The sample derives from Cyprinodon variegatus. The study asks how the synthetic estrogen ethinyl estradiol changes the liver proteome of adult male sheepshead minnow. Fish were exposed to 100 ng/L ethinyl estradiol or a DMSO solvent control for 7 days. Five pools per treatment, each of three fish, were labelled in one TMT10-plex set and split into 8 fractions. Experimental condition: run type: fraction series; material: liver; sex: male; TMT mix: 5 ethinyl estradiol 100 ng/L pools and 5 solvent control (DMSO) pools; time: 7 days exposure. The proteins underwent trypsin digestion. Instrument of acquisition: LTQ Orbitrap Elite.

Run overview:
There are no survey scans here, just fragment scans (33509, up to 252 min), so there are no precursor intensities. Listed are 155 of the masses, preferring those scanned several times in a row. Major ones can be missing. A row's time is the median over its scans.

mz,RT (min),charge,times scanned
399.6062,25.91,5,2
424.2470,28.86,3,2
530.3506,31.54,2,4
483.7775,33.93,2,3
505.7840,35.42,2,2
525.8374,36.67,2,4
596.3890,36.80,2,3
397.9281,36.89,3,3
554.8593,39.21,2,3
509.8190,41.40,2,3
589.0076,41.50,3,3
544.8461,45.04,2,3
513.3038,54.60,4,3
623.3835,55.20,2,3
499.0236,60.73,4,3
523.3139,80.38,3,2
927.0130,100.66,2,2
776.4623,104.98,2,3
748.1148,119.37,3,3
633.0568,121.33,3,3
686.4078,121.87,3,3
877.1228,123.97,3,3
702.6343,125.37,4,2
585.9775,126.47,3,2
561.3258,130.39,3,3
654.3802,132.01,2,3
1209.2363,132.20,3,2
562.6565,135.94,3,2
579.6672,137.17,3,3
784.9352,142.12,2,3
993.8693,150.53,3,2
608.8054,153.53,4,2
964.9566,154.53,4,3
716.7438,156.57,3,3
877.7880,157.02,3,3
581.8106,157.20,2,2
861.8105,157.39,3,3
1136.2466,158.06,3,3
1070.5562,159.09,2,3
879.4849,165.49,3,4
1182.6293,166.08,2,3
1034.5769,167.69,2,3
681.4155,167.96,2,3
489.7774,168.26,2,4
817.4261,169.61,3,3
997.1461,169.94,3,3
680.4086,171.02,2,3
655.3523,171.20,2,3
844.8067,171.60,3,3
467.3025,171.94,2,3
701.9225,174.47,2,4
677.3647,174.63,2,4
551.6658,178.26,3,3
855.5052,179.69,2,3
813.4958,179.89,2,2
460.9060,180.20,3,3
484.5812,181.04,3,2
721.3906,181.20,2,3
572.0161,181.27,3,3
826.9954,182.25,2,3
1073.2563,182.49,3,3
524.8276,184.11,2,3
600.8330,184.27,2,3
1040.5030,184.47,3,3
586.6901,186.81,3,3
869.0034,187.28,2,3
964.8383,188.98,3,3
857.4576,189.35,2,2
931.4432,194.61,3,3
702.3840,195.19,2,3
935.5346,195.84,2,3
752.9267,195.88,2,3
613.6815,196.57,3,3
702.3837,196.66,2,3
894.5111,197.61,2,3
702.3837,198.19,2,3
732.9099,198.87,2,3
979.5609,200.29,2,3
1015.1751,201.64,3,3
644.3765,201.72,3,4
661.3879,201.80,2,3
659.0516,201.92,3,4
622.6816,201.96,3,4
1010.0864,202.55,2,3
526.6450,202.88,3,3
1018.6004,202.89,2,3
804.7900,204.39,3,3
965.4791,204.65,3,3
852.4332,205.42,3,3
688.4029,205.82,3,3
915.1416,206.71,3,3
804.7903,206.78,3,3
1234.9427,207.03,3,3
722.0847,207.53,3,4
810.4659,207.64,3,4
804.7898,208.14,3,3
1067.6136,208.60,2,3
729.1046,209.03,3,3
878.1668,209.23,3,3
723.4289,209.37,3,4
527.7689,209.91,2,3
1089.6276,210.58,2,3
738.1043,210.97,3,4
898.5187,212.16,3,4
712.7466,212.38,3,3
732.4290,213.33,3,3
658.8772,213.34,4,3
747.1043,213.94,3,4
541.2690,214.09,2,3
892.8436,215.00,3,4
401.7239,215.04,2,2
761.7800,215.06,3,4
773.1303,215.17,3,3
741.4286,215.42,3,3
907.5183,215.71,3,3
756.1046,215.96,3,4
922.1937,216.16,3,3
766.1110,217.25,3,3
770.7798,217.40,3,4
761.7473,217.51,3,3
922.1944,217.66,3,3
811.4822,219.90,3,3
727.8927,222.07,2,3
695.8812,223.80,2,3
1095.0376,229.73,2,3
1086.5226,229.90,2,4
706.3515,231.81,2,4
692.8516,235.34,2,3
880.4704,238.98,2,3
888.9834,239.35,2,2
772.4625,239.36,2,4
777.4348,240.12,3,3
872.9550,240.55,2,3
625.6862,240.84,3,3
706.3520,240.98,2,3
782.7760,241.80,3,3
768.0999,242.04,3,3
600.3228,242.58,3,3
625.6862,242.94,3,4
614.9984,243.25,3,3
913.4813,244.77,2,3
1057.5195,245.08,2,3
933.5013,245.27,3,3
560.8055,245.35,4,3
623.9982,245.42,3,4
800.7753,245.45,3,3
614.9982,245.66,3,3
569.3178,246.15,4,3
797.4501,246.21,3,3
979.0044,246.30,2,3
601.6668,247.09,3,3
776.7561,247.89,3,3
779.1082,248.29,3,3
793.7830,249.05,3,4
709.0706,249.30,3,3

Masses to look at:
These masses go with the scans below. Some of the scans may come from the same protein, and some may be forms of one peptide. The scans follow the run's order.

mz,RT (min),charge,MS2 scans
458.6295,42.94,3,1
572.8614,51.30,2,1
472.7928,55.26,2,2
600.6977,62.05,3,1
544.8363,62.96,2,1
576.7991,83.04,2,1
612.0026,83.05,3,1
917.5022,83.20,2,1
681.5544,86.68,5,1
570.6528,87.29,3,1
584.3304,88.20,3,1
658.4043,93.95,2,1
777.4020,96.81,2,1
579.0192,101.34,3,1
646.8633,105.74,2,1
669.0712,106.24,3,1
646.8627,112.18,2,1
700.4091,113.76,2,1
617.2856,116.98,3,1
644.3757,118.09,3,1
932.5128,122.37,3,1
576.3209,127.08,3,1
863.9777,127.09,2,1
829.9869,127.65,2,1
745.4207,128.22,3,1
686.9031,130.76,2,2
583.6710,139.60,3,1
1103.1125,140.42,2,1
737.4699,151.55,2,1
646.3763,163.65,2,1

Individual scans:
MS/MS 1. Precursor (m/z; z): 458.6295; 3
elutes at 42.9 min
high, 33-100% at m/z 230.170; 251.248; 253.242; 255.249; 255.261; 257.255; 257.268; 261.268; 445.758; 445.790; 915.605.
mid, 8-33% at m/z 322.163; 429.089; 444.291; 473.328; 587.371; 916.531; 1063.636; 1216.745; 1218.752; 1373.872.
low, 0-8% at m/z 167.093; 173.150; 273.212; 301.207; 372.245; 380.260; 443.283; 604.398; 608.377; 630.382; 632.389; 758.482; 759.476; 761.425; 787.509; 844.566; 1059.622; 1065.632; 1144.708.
Sequence: none found

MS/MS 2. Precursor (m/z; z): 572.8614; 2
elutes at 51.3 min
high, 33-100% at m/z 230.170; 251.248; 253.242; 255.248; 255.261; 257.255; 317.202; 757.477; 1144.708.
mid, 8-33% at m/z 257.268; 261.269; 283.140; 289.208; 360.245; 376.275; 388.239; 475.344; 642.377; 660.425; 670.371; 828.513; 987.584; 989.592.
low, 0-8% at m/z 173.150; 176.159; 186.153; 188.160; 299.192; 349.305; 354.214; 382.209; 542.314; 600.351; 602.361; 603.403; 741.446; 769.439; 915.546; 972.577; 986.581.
Sequence: [+229.1629]-SAPGQVK[+229.1629] (99%)
Assigned peaks: 230.170 -> cleaved tag | 1144.708 -> parent | 757.477 -> y_5 | 317.202 -> b_1 | 388.239 -> b_2 | 376.275 -> y_1 | 360.245 -> a_2 | 670.371 -> b_5 | 283.140 -> internal-PGQ | 475.344 -> y_2 | 289.208 -> a_1 | 828.513 -> y_6 | 642.377 -> a_5 | 660.425 -> y_4 | 769.439 -> b_6 | 542.314 -> b_4 | 741.446 -> a_6 | 603.403 -> y_3 | 382.209 -> internal-PGQV

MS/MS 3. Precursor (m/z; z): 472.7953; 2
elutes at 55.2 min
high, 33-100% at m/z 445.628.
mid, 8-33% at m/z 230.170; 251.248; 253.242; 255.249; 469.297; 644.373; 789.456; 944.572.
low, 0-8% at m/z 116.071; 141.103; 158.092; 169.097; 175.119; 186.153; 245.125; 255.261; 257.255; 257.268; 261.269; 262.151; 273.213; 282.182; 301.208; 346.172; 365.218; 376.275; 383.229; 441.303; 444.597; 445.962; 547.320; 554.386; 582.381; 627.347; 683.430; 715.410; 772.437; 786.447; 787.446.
Sequence: [+229.1629]-APALTSR (90%)
Assigned peaks: 230.170 -> cleaved tag | 944.572 -> parent | 469.297 -> b_3 | 644.373 -> y_6 | 301.208 -> b_1 | 175.119 -> y_1 | 273.213 -> a_1 | 582.381 -> b_4 | 245.125 -> y_2-NH3 | 627.347 -> y_6-NH3 | 554.386 -> a_4 | 158.092 -> y_1-NH3 | 441.303 -> a_3 | 346.172 -> y_3-NH3 | 683.430 -> b_5 | 262.151 -> y_2 | 547.320 -> y_5

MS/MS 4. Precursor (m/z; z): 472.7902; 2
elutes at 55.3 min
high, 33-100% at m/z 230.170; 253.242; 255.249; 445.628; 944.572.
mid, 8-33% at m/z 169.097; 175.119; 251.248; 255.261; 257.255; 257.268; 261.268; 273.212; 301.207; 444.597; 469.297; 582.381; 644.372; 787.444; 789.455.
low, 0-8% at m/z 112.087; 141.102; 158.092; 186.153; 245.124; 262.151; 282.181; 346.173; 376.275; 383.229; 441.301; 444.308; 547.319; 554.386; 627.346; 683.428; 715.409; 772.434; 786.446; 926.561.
Same precursor as scan 3 and at about the same time. Shared peaks include that scan's b_1, b_3, b_4, b_5, y_1, y_2, y_5 and y_6.
Sequence: [+229.1629]-APALTSR (99%)
Assigned peaks: 944.572 -> parent | 230.170 -> cleaved tag | 469.297 -> b_3 | 644.372 -> y_6 | 301.207 -> b_1 | 175.119 -> y_1 | 273.212 -> a_1 | 582.381 -> b_4 | 282.181 -> internal-PAL | 245.124 -> y_2-NH3 | 627.346 -> y_6-NH3 | 158.092 -> y_1-NH3 | 554.386 -> a_4 | 441.301 -> a_3 | 547.319 -> y_5 | 262.151 -> y_2 | 383.229 -> internal-PALT | 346.173 -> y_3-NH3 | 683.428 -> b_5 | 112.087 -> immonium R-NH3

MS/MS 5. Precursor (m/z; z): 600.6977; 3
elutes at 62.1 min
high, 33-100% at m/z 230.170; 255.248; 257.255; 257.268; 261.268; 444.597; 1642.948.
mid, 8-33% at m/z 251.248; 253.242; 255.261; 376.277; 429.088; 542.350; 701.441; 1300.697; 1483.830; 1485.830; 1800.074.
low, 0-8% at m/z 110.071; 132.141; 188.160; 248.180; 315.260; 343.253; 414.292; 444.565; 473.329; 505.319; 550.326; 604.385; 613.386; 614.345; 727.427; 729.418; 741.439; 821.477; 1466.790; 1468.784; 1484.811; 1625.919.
Sequence: [+229.1629]-IAQAQTTRPVEK[+229.1629] (90%)
Assigned peaks: 230.170 -> cleaved tag | 1800.074 -> parent | 701.441 -> y_4 | 542.350 -> b_3 | 376.277 -> y_1 | 505.319 -> y_2 | 315.260 -> a_1 | 729.418 -> y_11²⁺ | 414.292 -> b_2 | 343.253 -> b_1 | 613.386 -> b_4 | 741.439 -> b_5 | 604.385 -> y_3 | 550.326 -> b_8²⁺

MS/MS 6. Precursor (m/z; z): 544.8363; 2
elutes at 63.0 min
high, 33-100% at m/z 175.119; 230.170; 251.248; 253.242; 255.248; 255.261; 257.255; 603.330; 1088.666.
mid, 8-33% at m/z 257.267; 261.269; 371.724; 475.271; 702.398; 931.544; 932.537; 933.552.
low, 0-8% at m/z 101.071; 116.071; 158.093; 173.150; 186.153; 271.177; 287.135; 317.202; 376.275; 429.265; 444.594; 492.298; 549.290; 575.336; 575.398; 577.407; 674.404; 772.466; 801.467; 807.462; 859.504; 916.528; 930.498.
Sequence: [+229.1629]-SSAQVVLR (99%)
Assigned peaks: 603.330 -> b_4 | 230.170 -> cleaved tag | 1088.666 -> parent | 175.119 -> y_1 | 702.398 -> b_5 | 475.271 -> b_3 | 271.177 -> y_2-NH3 | 575.336 -> a_4 | 317.202 -> b_1 | 158.093 -> y_1-NH3 | 101.071 -> immonium Q | 801.467 -> b_6 | 674.404 -> a_5 | 772.466 -> y_7 | 287.135 -> internal-SAQ

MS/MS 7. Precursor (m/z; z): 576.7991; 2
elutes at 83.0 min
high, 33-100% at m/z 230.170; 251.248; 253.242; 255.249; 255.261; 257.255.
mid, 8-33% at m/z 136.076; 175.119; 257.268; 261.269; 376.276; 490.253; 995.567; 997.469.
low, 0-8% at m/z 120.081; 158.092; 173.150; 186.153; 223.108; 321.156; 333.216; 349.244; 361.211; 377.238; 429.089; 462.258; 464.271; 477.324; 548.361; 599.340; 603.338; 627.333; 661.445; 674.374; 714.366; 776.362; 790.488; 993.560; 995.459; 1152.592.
Sequence: [+229.1629]-FSYSTYR (90%)
Assigned peaks: 230.170 -> cleaved tag | 136.076 -> immonium Y | 175.119 -> y_1 | 714.366 -> b_4 | 464.271 -> b_2 | 627.333 -> b_3 | 1152.592 -> parent | 321.156 -> y_2-NH3 | 599.340 -> a_3 | 158.092 -> y_1-NH3 | 377.238 -> b_1 | 776.362 -> y_6 | 120.081 -> immonium F | 349.244 -> a_1

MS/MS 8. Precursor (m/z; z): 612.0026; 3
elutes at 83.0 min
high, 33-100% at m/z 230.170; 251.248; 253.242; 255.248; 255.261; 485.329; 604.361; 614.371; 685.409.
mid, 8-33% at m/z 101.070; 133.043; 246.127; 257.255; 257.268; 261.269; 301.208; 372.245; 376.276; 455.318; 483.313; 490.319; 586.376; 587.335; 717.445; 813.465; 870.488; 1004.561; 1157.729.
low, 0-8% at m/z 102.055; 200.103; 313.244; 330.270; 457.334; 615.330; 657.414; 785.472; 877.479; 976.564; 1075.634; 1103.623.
Sequence: [+229.1629]-AALEAQGSC[+57.0215]LNNK[+229.1629] (99%)
Assigned peaks: 614.371 -> b_4 | 230.170 -> cleaved tag | 685.409 -> b_5 | 485.329 -> b_3 | 604.361 -> y_3 | 372.245 -> b_2 | 376.276 -> y_1 | 490.319 -> y_2 | 133.043 -> immonium C(cam) | 813.465 -> b_6 | 717.445 -> y_4 | 587.335 -> y_3-NH3 | 301.208 -> b_1 | 586.376 -> a_4 | 101.070 -> immonium Q | 870.488 -> b_7 | 657.414 -> a_5 | 200.103 -> internal-AQ | 457.334 -> a_3 | 102.055 -> immonium E | 785.472 -> a_6 | 877.479 -> y_5

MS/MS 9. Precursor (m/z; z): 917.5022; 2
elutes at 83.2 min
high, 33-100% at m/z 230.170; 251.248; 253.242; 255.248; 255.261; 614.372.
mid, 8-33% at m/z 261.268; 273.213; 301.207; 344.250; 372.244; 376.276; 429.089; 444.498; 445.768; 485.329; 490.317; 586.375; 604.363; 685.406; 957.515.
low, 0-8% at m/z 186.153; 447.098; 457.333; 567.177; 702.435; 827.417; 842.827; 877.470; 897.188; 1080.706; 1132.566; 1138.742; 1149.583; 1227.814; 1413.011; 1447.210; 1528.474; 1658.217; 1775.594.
The same neutral mass as scan 8, in a different charge state and at about the same time. The peaks in common include scan 8's b_2, b_3, b_4, b_5, y_1, y_2, y_3 and y_5.
Sequence: [+229.1629]-AALEAQGSC[+57.0215]LNNK[+229.1629] (99%)
Assigned peaks: 230.170 -> cleaved tag | 614.372 -> b_4 | 372.244 -> b_2 | 301.207 -> b_1 | 685.406 -> b_5 | 485.329 -> b_3 | 273.213 -> a_1 | 344.250 -> a_2 | 604.363 -> y_3 | 490.317 -> y_2 | 586.375 -> a_4 | 376.276 -> y_1 | 957.515 -> b_8 | 877.470 -> y_5 | 1132.566 -> y_8-NH3 | 1149.583 -> y_8 | 457.333 -> a_3

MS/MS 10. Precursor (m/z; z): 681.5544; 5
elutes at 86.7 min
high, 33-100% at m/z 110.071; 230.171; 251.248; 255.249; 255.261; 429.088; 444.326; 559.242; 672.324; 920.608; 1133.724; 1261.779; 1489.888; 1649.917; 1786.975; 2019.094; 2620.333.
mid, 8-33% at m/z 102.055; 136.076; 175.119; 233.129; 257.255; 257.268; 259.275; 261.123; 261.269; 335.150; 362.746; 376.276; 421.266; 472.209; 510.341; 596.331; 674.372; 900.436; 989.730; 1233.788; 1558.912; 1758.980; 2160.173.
Sequence: [+229.1629]-HK[+229.1629]PVVNQVEC[+57.0215]HPYLSQEDLLSHC[+57.0215]R (99%)
Assigned peaks: 1261.779 -> b_7 | 559.242 -> y_4 | 1489.888 -> b_9 | 110.071 -> immonium H | 1649.917 -> b_10 | 230.171 -> cleaved tag | 672.324 -> y_5 | 920.608 -> b_4 | 1786.975 -> b_11 | 1133.724 -> b_6 | 510.341 -> b_5²⁺ | 233.129 -> internal-PY-CO | 1758.980 -> a_11 | 261.123 -> internal-PY | 2160.173 -> b_14 | 362.746 -> b_2²⁺ | 335.150 -> y_2 | 1233.788 -> a_7 | 596.331 -> b_11³⁺ | 472.209 -> y_3 | 900.436 -> y_7 | 175.119 -> y_1 | 136.076 -> immonium Y | 421.266 -> b_7³⁺ | 102.055 -> immonium E

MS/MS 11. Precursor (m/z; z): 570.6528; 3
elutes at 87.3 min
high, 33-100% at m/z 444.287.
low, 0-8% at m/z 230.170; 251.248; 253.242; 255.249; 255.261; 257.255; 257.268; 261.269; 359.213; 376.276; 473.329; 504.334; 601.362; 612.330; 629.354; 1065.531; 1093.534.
Sequence: [+229.1629]-RNEFMGELQK[+229.1629] (90%)
Assigned peaks: 230.170 -> cleaved tag | 1065.531 -> a_7 | 629.354 -> b_3 | 376.276 -> y_1 | 601.362 -> a_3 | 1093.534 -> b_7 | 504.334 -> y_2 | 612.330 -> b_3-NH3

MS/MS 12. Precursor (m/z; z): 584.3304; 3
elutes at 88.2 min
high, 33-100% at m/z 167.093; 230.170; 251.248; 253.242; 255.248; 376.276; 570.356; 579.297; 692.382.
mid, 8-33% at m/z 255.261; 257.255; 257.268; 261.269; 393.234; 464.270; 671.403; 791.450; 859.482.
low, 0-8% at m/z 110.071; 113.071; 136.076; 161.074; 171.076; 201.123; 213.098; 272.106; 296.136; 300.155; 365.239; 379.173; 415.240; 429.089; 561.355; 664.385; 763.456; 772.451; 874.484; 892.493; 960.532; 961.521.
Sequence: [+229.1629]-YADLVTSTTH[+57.0215]K[+229.1629] (90%)
Assigned peaks: 579.297 -> b_3 | 692.382 -> b_4 | 570.356 -> y_2 | 230.170 -> cleaved tag | 376.276 -> y_1 | 671.403 -> y_3 | 791.450 -> b_5 | 859.482 -> y_5 | 464.270 -> b_2 | 393.234 -> b_1 | 960.532 -> y_6 | 136.076 -> immonium Y | 296.136 -> internal-TH[+57.0215] | 763.456 -> a_5 | 664.385 -> a_4 | 772.451 -> y_4 | 365.239 -> a_1 | 110.071 -> immonium H | 892.493 -> b_6 | 300.155 -> internal-ADL | 961.521 -> b_7-H2O | 201.123 -> internal-VT | 874.484 -> b_6-H2O

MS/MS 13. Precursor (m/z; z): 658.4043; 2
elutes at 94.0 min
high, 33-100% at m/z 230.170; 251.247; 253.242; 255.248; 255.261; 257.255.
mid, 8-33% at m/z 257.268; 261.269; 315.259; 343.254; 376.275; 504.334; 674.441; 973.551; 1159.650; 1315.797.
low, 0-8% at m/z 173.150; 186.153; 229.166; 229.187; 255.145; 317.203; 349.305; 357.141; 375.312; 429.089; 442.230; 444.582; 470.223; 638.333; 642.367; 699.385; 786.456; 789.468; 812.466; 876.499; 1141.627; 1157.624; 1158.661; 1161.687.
Sequence: [+229.1629]-LPSDGLQK[+229.1629] (99%)
Assigned peaks: 230.170 -> cleaved tag | 315.259 -> a_1 | 973.551 -> y_7 | 343.254 -> b_1 | 674.441 -> y_4 | 1315.797 -> parent | 376.275 -> y_1 | 504.334 -> y_2 | 876.499 -> y_6 | 642.367 -> b_4 | 789.468 -> y_5 | 699.385 -> b_5 | 357.141 -> internal-PSDG | 470.223 -> internal-PSDGL | 812.466 -> b_6

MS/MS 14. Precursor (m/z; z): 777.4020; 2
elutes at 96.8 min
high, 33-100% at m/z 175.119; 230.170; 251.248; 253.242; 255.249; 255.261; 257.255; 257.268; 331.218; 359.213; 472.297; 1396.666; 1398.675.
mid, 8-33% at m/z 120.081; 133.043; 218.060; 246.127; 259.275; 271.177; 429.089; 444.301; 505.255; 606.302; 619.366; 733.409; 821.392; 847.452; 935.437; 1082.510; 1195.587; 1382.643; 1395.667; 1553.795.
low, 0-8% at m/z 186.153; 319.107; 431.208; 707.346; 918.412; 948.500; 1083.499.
Sequence: [+229.1629]-EIFNNTTGC[+57.0215]LR (99%)
Assigned peaks: 359.213 -> b_1 | 230.170 -> cleaved tag | 331.218 -> a_1 | 175.119 -> y_1 | 472.297 -> b_2 | 619.366 -> b_3 | 733.409 -> b_4 | 1553.795 -> parent | 1195.587 -> y_10 | 847.452 -> b_5 | 1082.510 -> y_9 | 935.437 -> y_8 | 444.301 -> a_2 | 133.043 -> immonium C(cam) | 120.081 -> immonium F | 271.177 -> y_2-NH3 | 505.255 -> y_4 | 821.392 -> y_7 | 606.302 -> y_5 | 918.412 -> y_8-NH3 | 431.208 -> y_3-NH3 | 319.107 -> internal-TGC[+57.0215] | 707.346 -> y_6 | 948.500 -> b_6

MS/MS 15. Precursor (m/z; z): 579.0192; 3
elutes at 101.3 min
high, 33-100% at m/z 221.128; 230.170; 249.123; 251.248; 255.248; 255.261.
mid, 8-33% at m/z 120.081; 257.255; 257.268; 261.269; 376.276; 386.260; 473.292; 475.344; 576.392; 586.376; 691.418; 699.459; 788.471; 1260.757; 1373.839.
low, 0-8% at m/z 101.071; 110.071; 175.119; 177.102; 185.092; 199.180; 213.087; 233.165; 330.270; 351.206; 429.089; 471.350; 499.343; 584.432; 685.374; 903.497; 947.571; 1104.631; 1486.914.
Sequence: TFLLK[+229.1629]DPDTVK[+229.1629] (99%)
Assigned peaks: 221.128 -> a_2 | 230.170 -> cleaved tag | 249.123 -> b_2 | 376.276 -> y_1 | 788.471 -> y_5 | 699.459 -> internal-LLK[+229.1629]D | 586.376 -> internal-LK[+229.1629]D | 576.392 -> y_3 | 120.081 -> immonium F | 475.344 -> y_2 | 473.292 -> internal-K[+229.1629]D | 1260.757 -> y_7 | 691.418 -> y_4 | 1373.839 -> y_8 | 213.087 -> internal-DP | 584.432 -> internal-LLK[+229.1629] | 903.497 -> y_6 | 1486.914 -> y_9 | 185.092 -> internal-DP-CO | 471.350 -> internal-LK[+229.1629] | 947.571 -> b_6 | 685.374 -> internal-K[+229.1629]DPD

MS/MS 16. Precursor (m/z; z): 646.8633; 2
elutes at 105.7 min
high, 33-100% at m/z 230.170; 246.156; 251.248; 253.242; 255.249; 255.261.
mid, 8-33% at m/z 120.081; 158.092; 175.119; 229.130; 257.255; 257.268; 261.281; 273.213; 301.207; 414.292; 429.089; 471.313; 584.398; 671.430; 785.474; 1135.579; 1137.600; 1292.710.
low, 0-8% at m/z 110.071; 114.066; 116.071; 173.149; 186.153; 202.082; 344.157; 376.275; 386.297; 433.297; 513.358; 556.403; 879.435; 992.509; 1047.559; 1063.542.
Sequence: [+229.1629]-AIGLSNFN[+0.9840]AR (99%)
Assigned peaks: 246.156 -> y_2 | 230.170 -> cleaved tag | 175.119 -> y_1 | 301.207 -> b_1 | 471.313 -> b_3 | 273.213 -> a_1 | 785.474 -> b_6 | 229.130 -> y_2-NH3 | 414.292 -> b_2 | 120.081 -> immonium F | 158.092 -> y_1-NH3 | 584.398 -> b_4 | 671.430 -> b_5 | 1292.710 -> parent | 992.509 -> y_9 | 202.082 -> internal-SN | 556.403 -> a_4 | 879.435 -> y_8 | 344.157 -> y_3-NH3 | 386.297 -> a_2 | 1047.559 -> b_8

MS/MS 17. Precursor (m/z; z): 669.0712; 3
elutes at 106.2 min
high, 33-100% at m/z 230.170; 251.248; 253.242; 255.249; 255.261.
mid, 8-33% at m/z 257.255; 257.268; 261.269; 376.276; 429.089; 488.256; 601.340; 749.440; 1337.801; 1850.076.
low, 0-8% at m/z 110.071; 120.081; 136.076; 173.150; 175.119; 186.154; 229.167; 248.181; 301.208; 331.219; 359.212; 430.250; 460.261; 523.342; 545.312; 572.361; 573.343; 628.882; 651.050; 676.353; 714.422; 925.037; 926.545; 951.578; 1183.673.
Sequence: [+229.1629]-EELIANK[+229.1629]PEFK[+229.1629] (99%)
Assigned peaks: 230.170 -> cleaved tag | 749.440 -> y_4 | 601.340 -> b_3 | 376.276 -> y_1 | 488.256 -> b_2 | 714.422 -> b_4 | 359.212 -> b_1 | 331.219 -> a_1 | 523.342 -> y_2 | 460.261 -> a_2 | 573.343 -> a_3 | 628.882 -> b_7²⁺ | 120.081 -> immonium F

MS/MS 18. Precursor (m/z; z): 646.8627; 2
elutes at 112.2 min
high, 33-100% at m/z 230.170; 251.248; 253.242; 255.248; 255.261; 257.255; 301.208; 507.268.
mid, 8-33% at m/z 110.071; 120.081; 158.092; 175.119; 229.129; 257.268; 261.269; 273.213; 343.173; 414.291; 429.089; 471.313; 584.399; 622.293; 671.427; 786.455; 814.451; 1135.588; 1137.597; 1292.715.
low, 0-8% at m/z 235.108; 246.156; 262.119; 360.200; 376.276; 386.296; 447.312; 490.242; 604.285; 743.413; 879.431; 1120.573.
Same precursor as scan 16, but 6 min later. A modification may sit on another residue here, which would move the fragments between the two sites. Shared peaks include that scan's b_1, b_2, b_3, b_4, b_5, y_1, y_2 and y_8.
Sequence: [+229.1629]-AIGLSN[+0.9840]FNAR (99%)
Assigned peaks: 507.268 -> y_4 | 230.170 -> cleaved tag | 301.208 -> b_1 | 786.455 -> b_6 | 175.119 -> y_1 | 471.313 -> b_3 | 273.213 -> a_1 | 120.081 -> immonium F | 1292.715 -> parent | 622.293 -> y_5 | 414.291 -> b_2 | 584.399 -> b_4 | 158.092 -> y_1-NH3 | 229.129 -> y_2-NH3 | 343.173 -> y_3-NH3 | 671.427 -> b_5 | 879.431 -> y_8 | 386.296 -> a_2 | 246.156 -> y_2 | 490.242 -> y_4-NH3 | 360.200 -> y_3

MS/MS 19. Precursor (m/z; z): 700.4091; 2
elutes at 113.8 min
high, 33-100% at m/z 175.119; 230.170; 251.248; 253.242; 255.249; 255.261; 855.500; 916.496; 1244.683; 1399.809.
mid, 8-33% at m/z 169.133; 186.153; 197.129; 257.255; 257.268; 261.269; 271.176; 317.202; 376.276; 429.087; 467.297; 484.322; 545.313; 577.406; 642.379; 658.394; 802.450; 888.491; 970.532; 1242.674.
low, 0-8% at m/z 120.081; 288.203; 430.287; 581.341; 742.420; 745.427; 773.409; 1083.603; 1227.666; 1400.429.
Sequence: [+229.1629]-SIDLSGNPVLR (99%)
Assigned peaks: 230.170 -> cleaved tag | 1399.809 -> parent | 916.496 -> b_7 | 175.119 -> y_1 | 855.500 -> y_8 | 545.313 -> b_3 | 802.450 -> b_6 | 317.202 -> b_1 | 970.532 -> y_9 | 467.297 -> y_4-NH3 | 484.322 -> y_4 | 271.176 -> y_2-NH3 | 658.394 -> b_4 | 581.341 -> y_5-NH3 | 1083.603 -> y_10 | 745.427 -> b_5 | 742.420 -> y_7 | 430.287 -> b_2 | 288.203 -> y_2

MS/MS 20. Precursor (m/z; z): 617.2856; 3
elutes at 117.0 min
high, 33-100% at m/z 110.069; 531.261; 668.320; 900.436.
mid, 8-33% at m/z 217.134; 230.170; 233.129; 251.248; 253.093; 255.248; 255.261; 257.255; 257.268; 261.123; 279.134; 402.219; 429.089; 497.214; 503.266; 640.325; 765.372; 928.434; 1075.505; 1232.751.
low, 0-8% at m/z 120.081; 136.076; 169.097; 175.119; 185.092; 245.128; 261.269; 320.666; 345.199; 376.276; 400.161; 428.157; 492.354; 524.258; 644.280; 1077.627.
Sequence: [+229.1629]-DGEHPYFPFHDPY (99%)
Assigned peaks: 668.320 -> b_4 | 531.261 -> b_3 | 110.069 -> immonium H | 900.436 -> a_6 | 279.134 -> y_2 | 503.266 -> a_3 | 640.325 -> a_4 | 928.434 -> b_6 | 253.093 -> internal-HD | 230.170 -> cleaved tag | 261.123 -> y_2-H2O | 497.214 -> internal-PFHD | 217.134 -> internal-FP-CO | 402.219 -> b_2 | 765.372 -> b_5 | 1075.505 -> b_7 | 120.081 -> immonium F | 345.199 -> b_1 | 245.128 -> internal-FP | 136.076 -> immonium Y | 400.161 -> internal-FHD

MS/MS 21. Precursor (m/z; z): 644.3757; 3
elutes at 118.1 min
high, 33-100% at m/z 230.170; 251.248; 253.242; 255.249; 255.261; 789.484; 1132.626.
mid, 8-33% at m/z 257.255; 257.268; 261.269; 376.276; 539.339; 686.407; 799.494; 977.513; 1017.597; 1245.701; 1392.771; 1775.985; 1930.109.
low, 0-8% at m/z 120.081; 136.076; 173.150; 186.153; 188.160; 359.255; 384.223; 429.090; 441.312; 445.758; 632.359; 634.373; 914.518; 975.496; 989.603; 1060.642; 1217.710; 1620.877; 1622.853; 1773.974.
Sequence: [+229.1629]-SK[+229.1629]DVEDLFYK[+229.1629] (99%)
Assigned peaks: 1132.626 -> b_6 | 789.484 -> b_3 | 230.170 -> cleaved tag | 539.339 -> y_2 | 376.276 -> y_1 | 1245.701 -> b_7 | 1017.597 -> b_5 | 686.407 -> y_3 | 799.494 -> y_4 | 1392.771 -> b_8 | 120.081 -> immonium F | 989.603 -> a_5 | 136.076 -> immonium Y | 914.518 -> y_5 | 1217.710 -> a_7

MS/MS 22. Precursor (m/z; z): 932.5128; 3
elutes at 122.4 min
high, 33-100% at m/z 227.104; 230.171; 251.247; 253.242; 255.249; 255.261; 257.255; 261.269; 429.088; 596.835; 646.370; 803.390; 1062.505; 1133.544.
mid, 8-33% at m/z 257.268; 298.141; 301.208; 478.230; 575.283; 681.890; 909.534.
Sequence: [+229.1629]-ANC[+57.0215]IDSTAAPEAVFASEVK[+229.1629]K[+229.1629] (90%)
Assigned peaks: 230.171 -> cleaved tag | 1062.505 -> b_8 | 803.390 -> b_5 | 1133.544 -> b_9 | 575.283 -> b_3 | 301.208 -> b_1

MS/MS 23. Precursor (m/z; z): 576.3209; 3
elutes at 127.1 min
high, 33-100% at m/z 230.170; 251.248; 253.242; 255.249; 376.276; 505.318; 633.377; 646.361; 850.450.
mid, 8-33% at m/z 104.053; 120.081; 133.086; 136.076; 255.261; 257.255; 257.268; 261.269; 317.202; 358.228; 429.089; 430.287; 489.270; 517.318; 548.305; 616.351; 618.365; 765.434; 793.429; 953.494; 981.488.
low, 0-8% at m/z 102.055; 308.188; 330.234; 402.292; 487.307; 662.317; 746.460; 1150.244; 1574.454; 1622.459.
Sequence: [+229.1629]-SLSEFGMIQEK[+229.1629] (99%)
Assigned peaks: 850.450 -> b_6 | 646.361 -> b_4 | 633.377 -> y_3 | 376.276 -> y_1 | 230.170 -> cleaved tag | 505.318 -> y_2 | 120.081 -> immonium F | 104.053 -> immonium M | 981.488 -> b_7 | 793.429 -> b_5 | 616.351 -> y_3-NH3 | 517.318 -> b_3 | 953.494 -> a_7 | 430.287 -> b_2 | 618.365 -> a_4 | 765.434 -> a_5 | 317.202 -> b_1 | 746.460 -> y_4 | 402.292 -> a_2 | 487.307 -> y_2-H2O | 308.188 -> y_3-H2O²⁺ | 102.055 -> immonium E

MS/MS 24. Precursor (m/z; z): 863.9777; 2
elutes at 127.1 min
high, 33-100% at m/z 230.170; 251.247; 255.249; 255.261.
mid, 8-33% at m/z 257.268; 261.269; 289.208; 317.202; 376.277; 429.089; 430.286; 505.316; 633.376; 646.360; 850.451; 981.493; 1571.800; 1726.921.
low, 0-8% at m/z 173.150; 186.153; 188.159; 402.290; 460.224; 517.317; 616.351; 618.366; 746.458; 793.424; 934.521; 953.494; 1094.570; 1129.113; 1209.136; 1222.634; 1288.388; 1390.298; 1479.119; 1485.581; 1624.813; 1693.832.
Same neutral mass as scan 23, at another charge and at about the same time. Shared peaks include that scan's b_4, b_5, b_6, b_7, y_1, y_2, y_3 and y_4.
Sequence: [+229.1629]-SLSEFGMIQEK[+229.1629] (99%)
Assigned peaks: 230.170 -> cleaved tag | 646.360 -> b_4 | 850.451 -> b_6 | 317.202 -> b_1 | 981.493 -> b_7 | 376.277 -> y_1 | 633.376 -> y_3 | 289.208 -> a_1 | 430.286 -> b_2 | 505.316 -> y_2 | 953.494 -> a_7 | 618.366 -> a_4 | 517.317 -> b_3 | 402.290 -> a_2 | 793.424 -> b_5 | 1222.634 -> b_9 | 934.521 -> y_6 | 1094.570 -> b_8 | 746.458 -> y_4 | 616.351 -> y_3-NH3

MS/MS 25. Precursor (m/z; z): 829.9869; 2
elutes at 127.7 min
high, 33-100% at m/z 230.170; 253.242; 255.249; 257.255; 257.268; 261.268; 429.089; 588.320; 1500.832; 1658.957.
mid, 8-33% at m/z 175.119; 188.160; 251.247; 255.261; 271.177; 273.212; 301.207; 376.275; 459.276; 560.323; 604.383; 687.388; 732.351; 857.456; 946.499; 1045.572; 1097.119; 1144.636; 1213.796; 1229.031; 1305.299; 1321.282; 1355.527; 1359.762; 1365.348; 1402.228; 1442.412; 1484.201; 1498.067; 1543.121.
Sequence: [+229.1629]-ASAEVSTAVVNIIR (99%)
Assigned peaks: 230.170 -> cleaved tag | 1658.957 -> parent | 588.320 -> b_4 | 946.499 -> b_8 | 175.119 -> y_1 | 857.456 -> b_7-H2O | 273.212 -> a_1 | 301.207 -> b_1 | 1144.636 -> b_10 | 560.323 -> a_4 | 271.177 -> y_2-NH3 | 459.276 -> b_3 | 687.388 -> b_5 | 1045.572 -> b_9

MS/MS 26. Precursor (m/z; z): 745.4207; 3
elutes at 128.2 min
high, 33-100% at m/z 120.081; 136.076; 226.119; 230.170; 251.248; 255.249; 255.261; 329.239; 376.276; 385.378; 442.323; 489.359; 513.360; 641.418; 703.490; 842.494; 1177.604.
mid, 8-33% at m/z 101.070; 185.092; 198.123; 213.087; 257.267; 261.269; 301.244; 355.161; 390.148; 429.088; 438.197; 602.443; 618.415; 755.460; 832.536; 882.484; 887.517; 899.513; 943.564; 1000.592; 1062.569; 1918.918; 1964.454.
Sequence: [+229.1629]-VLAQNSGYDPQETLLK[+229.1629] (99%)
Assigned peaks: 376.276 -> y_1 | 230.170 -> cleaved tag | 489.359 -> y_2 | 1177.604 -> b_9 | 842.494 -> b_6 | 513.360 -> b_3 | 641.418 -> b_4 | 442.323 -> b_2 | 226.119 -> internal-PQ | 136.076 -> immonium Y | 703.490 -> y_4 | 329.239 -> b_1 | 832.536 -> y_5 | 602.443 -> y_3 | 899.513 -> b_7 | 755.460 -> b_5 | 301.244 -> a_1 | 198.123 -> internal-PQ-CO | 1062.569 -> b_8 | 355.161 -> internal-PQE | 882.484 -> b_7-NH3 | 185.092 -> internal-DP-CO | 943.564 -> y_6-NH3 | 101.070 -> immonium Q | 213.087 -> internal-DP

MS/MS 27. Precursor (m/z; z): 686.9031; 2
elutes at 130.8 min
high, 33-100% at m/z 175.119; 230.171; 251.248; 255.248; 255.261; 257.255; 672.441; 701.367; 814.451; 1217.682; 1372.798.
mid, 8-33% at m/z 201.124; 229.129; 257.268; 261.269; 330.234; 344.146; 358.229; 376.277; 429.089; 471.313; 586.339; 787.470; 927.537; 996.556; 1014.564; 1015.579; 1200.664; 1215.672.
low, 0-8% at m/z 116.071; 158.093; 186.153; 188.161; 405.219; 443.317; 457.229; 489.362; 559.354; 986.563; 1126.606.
Sequence: [+229.1629]-QIDDIISIAR (99%)
Assigned peaks: 701.367 -> b_4 | 230.171 -> cleaved tag | 175.119 -> y_1 | 672.441 -> y_6 | 814.451 -> b_5 | 1372.798 -> parent | 358.229 -> b_1 | 787.470 -> y_7 | 330.234 -> a_1 | 586.339 -> b_3 | 1015.579 -> y_9 | 1014.564 -> b_7 | 471.313 -> b_2 | 229.129 -> y_2-NH3 | 344.146 -> internal-IDD | 996.556 -> b_7-H2O | 927.537 -> b_6 | 559.354 -> y_5 | 443.317 -> a_2 | 158.093 -> y_1-NH3 | 457.229 -> internal-IDDI

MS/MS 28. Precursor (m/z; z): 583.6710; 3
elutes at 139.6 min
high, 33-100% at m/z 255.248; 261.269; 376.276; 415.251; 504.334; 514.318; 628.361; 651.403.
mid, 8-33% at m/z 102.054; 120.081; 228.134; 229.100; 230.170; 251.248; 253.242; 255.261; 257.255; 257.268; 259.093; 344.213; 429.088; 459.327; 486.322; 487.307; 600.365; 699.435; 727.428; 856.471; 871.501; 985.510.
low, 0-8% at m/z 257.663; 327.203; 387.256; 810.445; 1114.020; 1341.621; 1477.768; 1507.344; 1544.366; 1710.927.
Sequence: [+229.1629]-NAVNVEELFQK[+229.1629] (99%)
Assigned peaks: 628.361 -> b_4 | 651.403 -> y_3 | 415.251 -> b_2 | 504.334 -> y_2 | 376.276 -> y_1 | 514.318 -> b_3 | 120.081 -> immonium F | 230.170 -> cleaved tag | 486.322 -> a_3 | 856.471 -> b_6 | 985.510 -> b_7 | 727.428 -> b_5 | 344.213 -> b_1 | 487.307 -> y_2-NH3 | 102.054 -> immonium E | 600.365 -> a_4 | 259.093 -> internal-EE | 699.435 -> a_5 | 387.256 -> a_2

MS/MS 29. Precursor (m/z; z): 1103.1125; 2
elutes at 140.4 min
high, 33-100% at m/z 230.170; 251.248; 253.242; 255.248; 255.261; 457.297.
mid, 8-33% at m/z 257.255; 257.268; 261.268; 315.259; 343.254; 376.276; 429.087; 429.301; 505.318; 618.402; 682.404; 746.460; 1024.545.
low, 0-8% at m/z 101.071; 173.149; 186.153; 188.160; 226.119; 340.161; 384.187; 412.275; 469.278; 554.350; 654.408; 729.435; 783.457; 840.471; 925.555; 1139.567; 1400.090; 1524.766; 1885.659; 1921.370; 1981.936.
Sequence: [+229.1629]-LNPQTGLIDYDQLEK[+229.1629] (99%)
Assigned peaks: 230.170 -> cleaved tag | 457.297 -> b_2 | 343.254 -> b_1 | 315.259 -> a_1 | 376.276 -> y_1 | 429.301 -> a_2 | 746.460 -> y_4 | 682.404 -> b_4 | 505.318 -> y_2 | 618.402 -> y_3 | 1024.545 -> y_6 | 840.471 -> b_6 | 1139.567 -> y_7 | 729.435 -> y_4-NH3 | 384.187 -> internal-PQTG | 554.350 -> b_3 | 783.457 -> b_5 | 101.071 -> immonium Q | 340.161 -> internal-NPQ

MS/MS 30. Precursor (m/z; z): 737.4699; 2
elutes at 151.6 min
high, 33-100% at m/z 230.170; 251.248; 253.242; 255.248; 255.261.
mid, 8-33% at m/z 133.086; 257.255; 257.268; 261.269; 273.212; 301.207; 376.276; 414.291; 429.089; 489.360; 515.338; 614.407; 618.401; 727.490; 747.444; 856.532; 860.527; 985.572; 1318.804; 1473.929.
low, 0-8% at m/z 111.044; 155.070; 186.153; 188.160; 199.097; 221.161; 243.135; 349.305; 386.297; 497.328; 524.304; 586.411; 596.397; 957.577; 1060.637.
Sequence: [+229.1629]-ALTVLEELK[+229.1629] (99%)
Assigned peaks: 230.170 -> cleaved tag | 301.207 -> b_1 | 515.338 -> b_3 | 1473.929 -> parent | 414.291 -> b_2 | 614.407 -> b_4 | 273.212 -> a_1 | 376.276 -> y_1 | 860.527 -> y_5 | 727.490 -> b_5 | 856.532 -> b_6 | 747.444 -> y_4 | 489.360 -> y_2 | 985.572 -> b_7 | 618.401 -> y_3 | 586.411 -> a_4 | 1060.637 -> y_7 | 497.328 -> b_3-H2O | 386.297 -> a_2 | 957.577 -> a_7 | 596.397 -> b_4-H2O

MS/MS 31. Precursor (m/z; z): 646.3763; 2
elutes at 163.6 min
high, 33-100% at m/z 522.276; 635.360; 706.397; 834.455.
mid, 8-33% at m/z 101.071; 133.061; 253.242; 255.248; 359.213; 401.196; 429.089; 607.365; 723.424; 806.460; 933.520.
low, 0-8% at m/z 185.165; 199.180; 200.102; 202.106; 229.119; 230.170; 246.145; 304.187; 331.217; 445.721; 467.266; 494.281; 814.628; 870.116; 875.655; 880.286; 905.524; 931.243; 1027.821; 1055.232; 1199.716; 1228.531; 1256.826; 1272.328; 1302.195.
Sequence: [+229.1629]-EYIAQVLLN (99%)
Assigned peaks: 834.455 -> b_5 | 706.397 -> b_4 | 635.360 -> b_3 | 522.276 -> b_2 | 806.460 -> a_5 | 133.061 -> y_1 | 359.213 -> b_1 | 933.520 -> b_6 | 607.365 -> a_3 | 101.071 -> immonium Q | 200.102 -> internal-AQ | 494.281 -> a_2 | 905.524 -> a_6 | 246.145 -> y_2 | 229.119 -> y_2-NH3 | 331.217 -> a_1 | 230.170 -> cleaved tag

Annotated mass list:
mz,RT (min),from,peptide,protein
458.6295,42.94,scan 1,unknown,-
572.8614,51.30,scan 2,[+229.1629]-SAPGQVK[+229.1629],alcohol dehydrogenase (NADP(+)) (A0A3Q2FT72)
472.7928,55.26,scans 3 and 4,[+229.1629]-APALTSR,Serine hydroxymethyltransferase (A0A3Q2C8F6)
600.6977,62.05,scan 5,[+229.1629]-IAQAQTTRPVEK[+229.1629],"Vitellogenin 3, phosvitinless (A0A3Q2CDP0)"
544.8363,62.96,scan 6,[+229.1629]-SSAQVVLR,alcohol dehydrogenase (NADP(+)) (A0A3Q2FT72)
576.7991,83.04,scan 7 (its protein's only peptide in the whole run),[+229.1629]-FSYSTYR,5-hydroxyisourate hydrolase (A0A3Q2DEY4) (rests on one peptide)
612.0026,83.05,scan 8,[+229.1629]-AALEAQGSC[+57.0215]LNNK[+229.1629],Serine hydroxymethyltransferase (A0A3Q2C8F6)
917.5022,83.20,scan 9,[+229.1629]-AALEAQGSC[+57.0215]LNNK[+229.1629],Serine hydroxymethyltransferase (A0A3Q2C8F6)
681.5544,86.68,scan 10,[+229.1629]-HK[+229.1629]PVVNQVEC[+57.0215]HPYLSQEDLLSHC[+57.0215]R,alcohol dehydrogenase (NADP(+)) (A0A3Q2FT72)
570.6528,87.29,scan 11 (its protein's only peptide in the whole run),[+229.1629]-RNEFMGELQK[+229.1629],Septin (A0A3Q2DRZ5) (rests on one peptide)
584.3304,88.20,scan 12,[+229.1629]-YADLVTSTTH[+57.0215]K[+229.1629],Serine hydroxymethyltransferase (A0A3Q2C8F6)
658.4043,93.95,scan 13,[+229.1629]-LPSDGLQK[+229.1629],Plakophilin 3b (A0A3Q2CJP1)
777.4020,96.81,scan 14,[+229.1629]-EIFNNTTGC[+57.0215]LR,Plakophilin 3b (A0A3Q2CJP1)
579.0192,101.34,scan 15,TFLLK[+229.1629]DPDTVK[+229.1629],Serine hydroxymethyltransferase (A0A3Q2C8F6)
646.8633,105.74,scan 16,[+229.1629]-AIGLSNFN[+0.9840]AR,alcohol dehydrogenase (NADP(+)) (A0A3Q2FT72)
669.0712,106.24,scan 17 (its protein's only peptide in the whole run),[+229.1629]-EELIANK[+229.1629]PEFK[+229.1629],Amidophosphoribosyltransferase (A0A3Q2FSJ9) (rests on one peptide)
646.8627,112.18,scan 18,[+229.1629]-AIGLSN[+0.9840]FNAR,alcohol dehydrogenase (NADP(+)) (A0A3Q2FT72)
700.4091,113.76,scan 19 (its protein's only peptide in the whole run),[+229.1629]-SIDLSGNPVLR,CDP-diacylglycerol--inositol 3-phosphatidyltransferase (A0A3Q2E6U7) (rests on one peptide)
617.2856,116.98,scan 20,[+229.1629]-DGEHPYFPFHDPY,alcohol dehydrogenase (NADP(+)) (A0A3Q2FT72)
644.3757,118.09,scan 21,[+229.1629]-SK[+229.1629]DVEDLFYK[+229.1629],SRSF1
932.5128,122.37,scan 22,[+229.1629]-ANC[+57.0215]IDSTAAPEAVFASEVK[+229.1629]K[+229.1629],rRNA 2'-O-methyltransferase fibrillarin (A0A3Q2D3R7)
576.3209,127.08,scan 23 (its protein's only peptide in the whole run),[+229.1629]-SLSEFGMIQEK[+229.1629],"Acyl-CoA dehydrogenase family, member 9 (A0A3Q2FE25) (rests on one peptide)"
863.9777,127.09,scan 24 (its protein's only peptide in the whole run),[+229.1629]-SLSEFGMIQEK[+229.1629],"Acyl-CoA dehydrogenase family, member 9 (A0A3Q2FE25) (rests on one peptide)"
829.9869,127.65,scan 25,[+229.1629]-ASAEVSTAVVNIIR,"Vitellogenin 3, phosvitinless (A0A3Q2CDP0)"
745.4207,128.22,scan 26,[+229.1629]-VLAQNSGYDPQETLLK[+229.1629],"Chaperonin containing TCP1, subunit 6A (zeta 1) (A0A3Q2CHU3)"
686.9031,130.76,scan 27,[+229.1629]-QIDDIISIAR,alcohol dehydrogenase (NADP(+)) (A0A3Q2FT72)
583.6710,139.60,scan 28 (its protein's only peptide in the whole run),[+229.1629]-NAVNVEELFQK[+229.1629],"RAB31, member RAS oncogene family (A0A3Q2CCJ0) (rests on one peptide)"
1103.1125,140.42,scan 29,[+229.1629]-LNPQTGLIDYDQLEK[+229.1629],Serine hydroxymethyltransferase (A0A3Q2C8F6)
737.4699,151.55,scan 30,[+229.1629]-ALTVLEELK[+229.1629],"Chaperonin containing TCP1, subunit 6A (zeta 1) (A0A3Q2CHU3)"
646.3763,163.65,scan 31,[+229.1629]-EYIAQVLLN,Serine hydroxymethyltransferase (A0A3Q2C8F6)

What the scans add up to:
- Scans 2, 6, 10, 16, 18, 20 and 27: 6 peptides of alcohol dehydrogenase (NADP(+)) (A0A3Q2FT72). These scans cover residues 23-29, 157-200, 243-250 and 312-324 of its 324 residues.
- Scans 3, 4, 8, 9, 12, 15, 29 and 31: 6 peptides of Serine hydroxymethyltransferase (A0A3Q2C8F6). These scans cover residues 111-123, 225-239, 298-308, 376-384, 455-461 and 497-507 of its 531 residues.
- Scans 5 and 25: 2 peptides of Vitellogenin 3, phosvitinless (A0A3Q2CDP0). These scans cover residues 115-128 and 997-1008 of its 1236 residues.
- Scans 13 and 14: 2 peptides of Plakophilin 3b (A0A3Q2CJP1). These scans cover residues 447-457 and 693-700 of its 789 residues.
- Scans 26 and 30: 2 peptides of Chaperonin containing TCP1, subunit 6A (zeta 1) (A0A3Q2CHU3). These scans cover residues 47-55 and 367-382 of its 448 residues.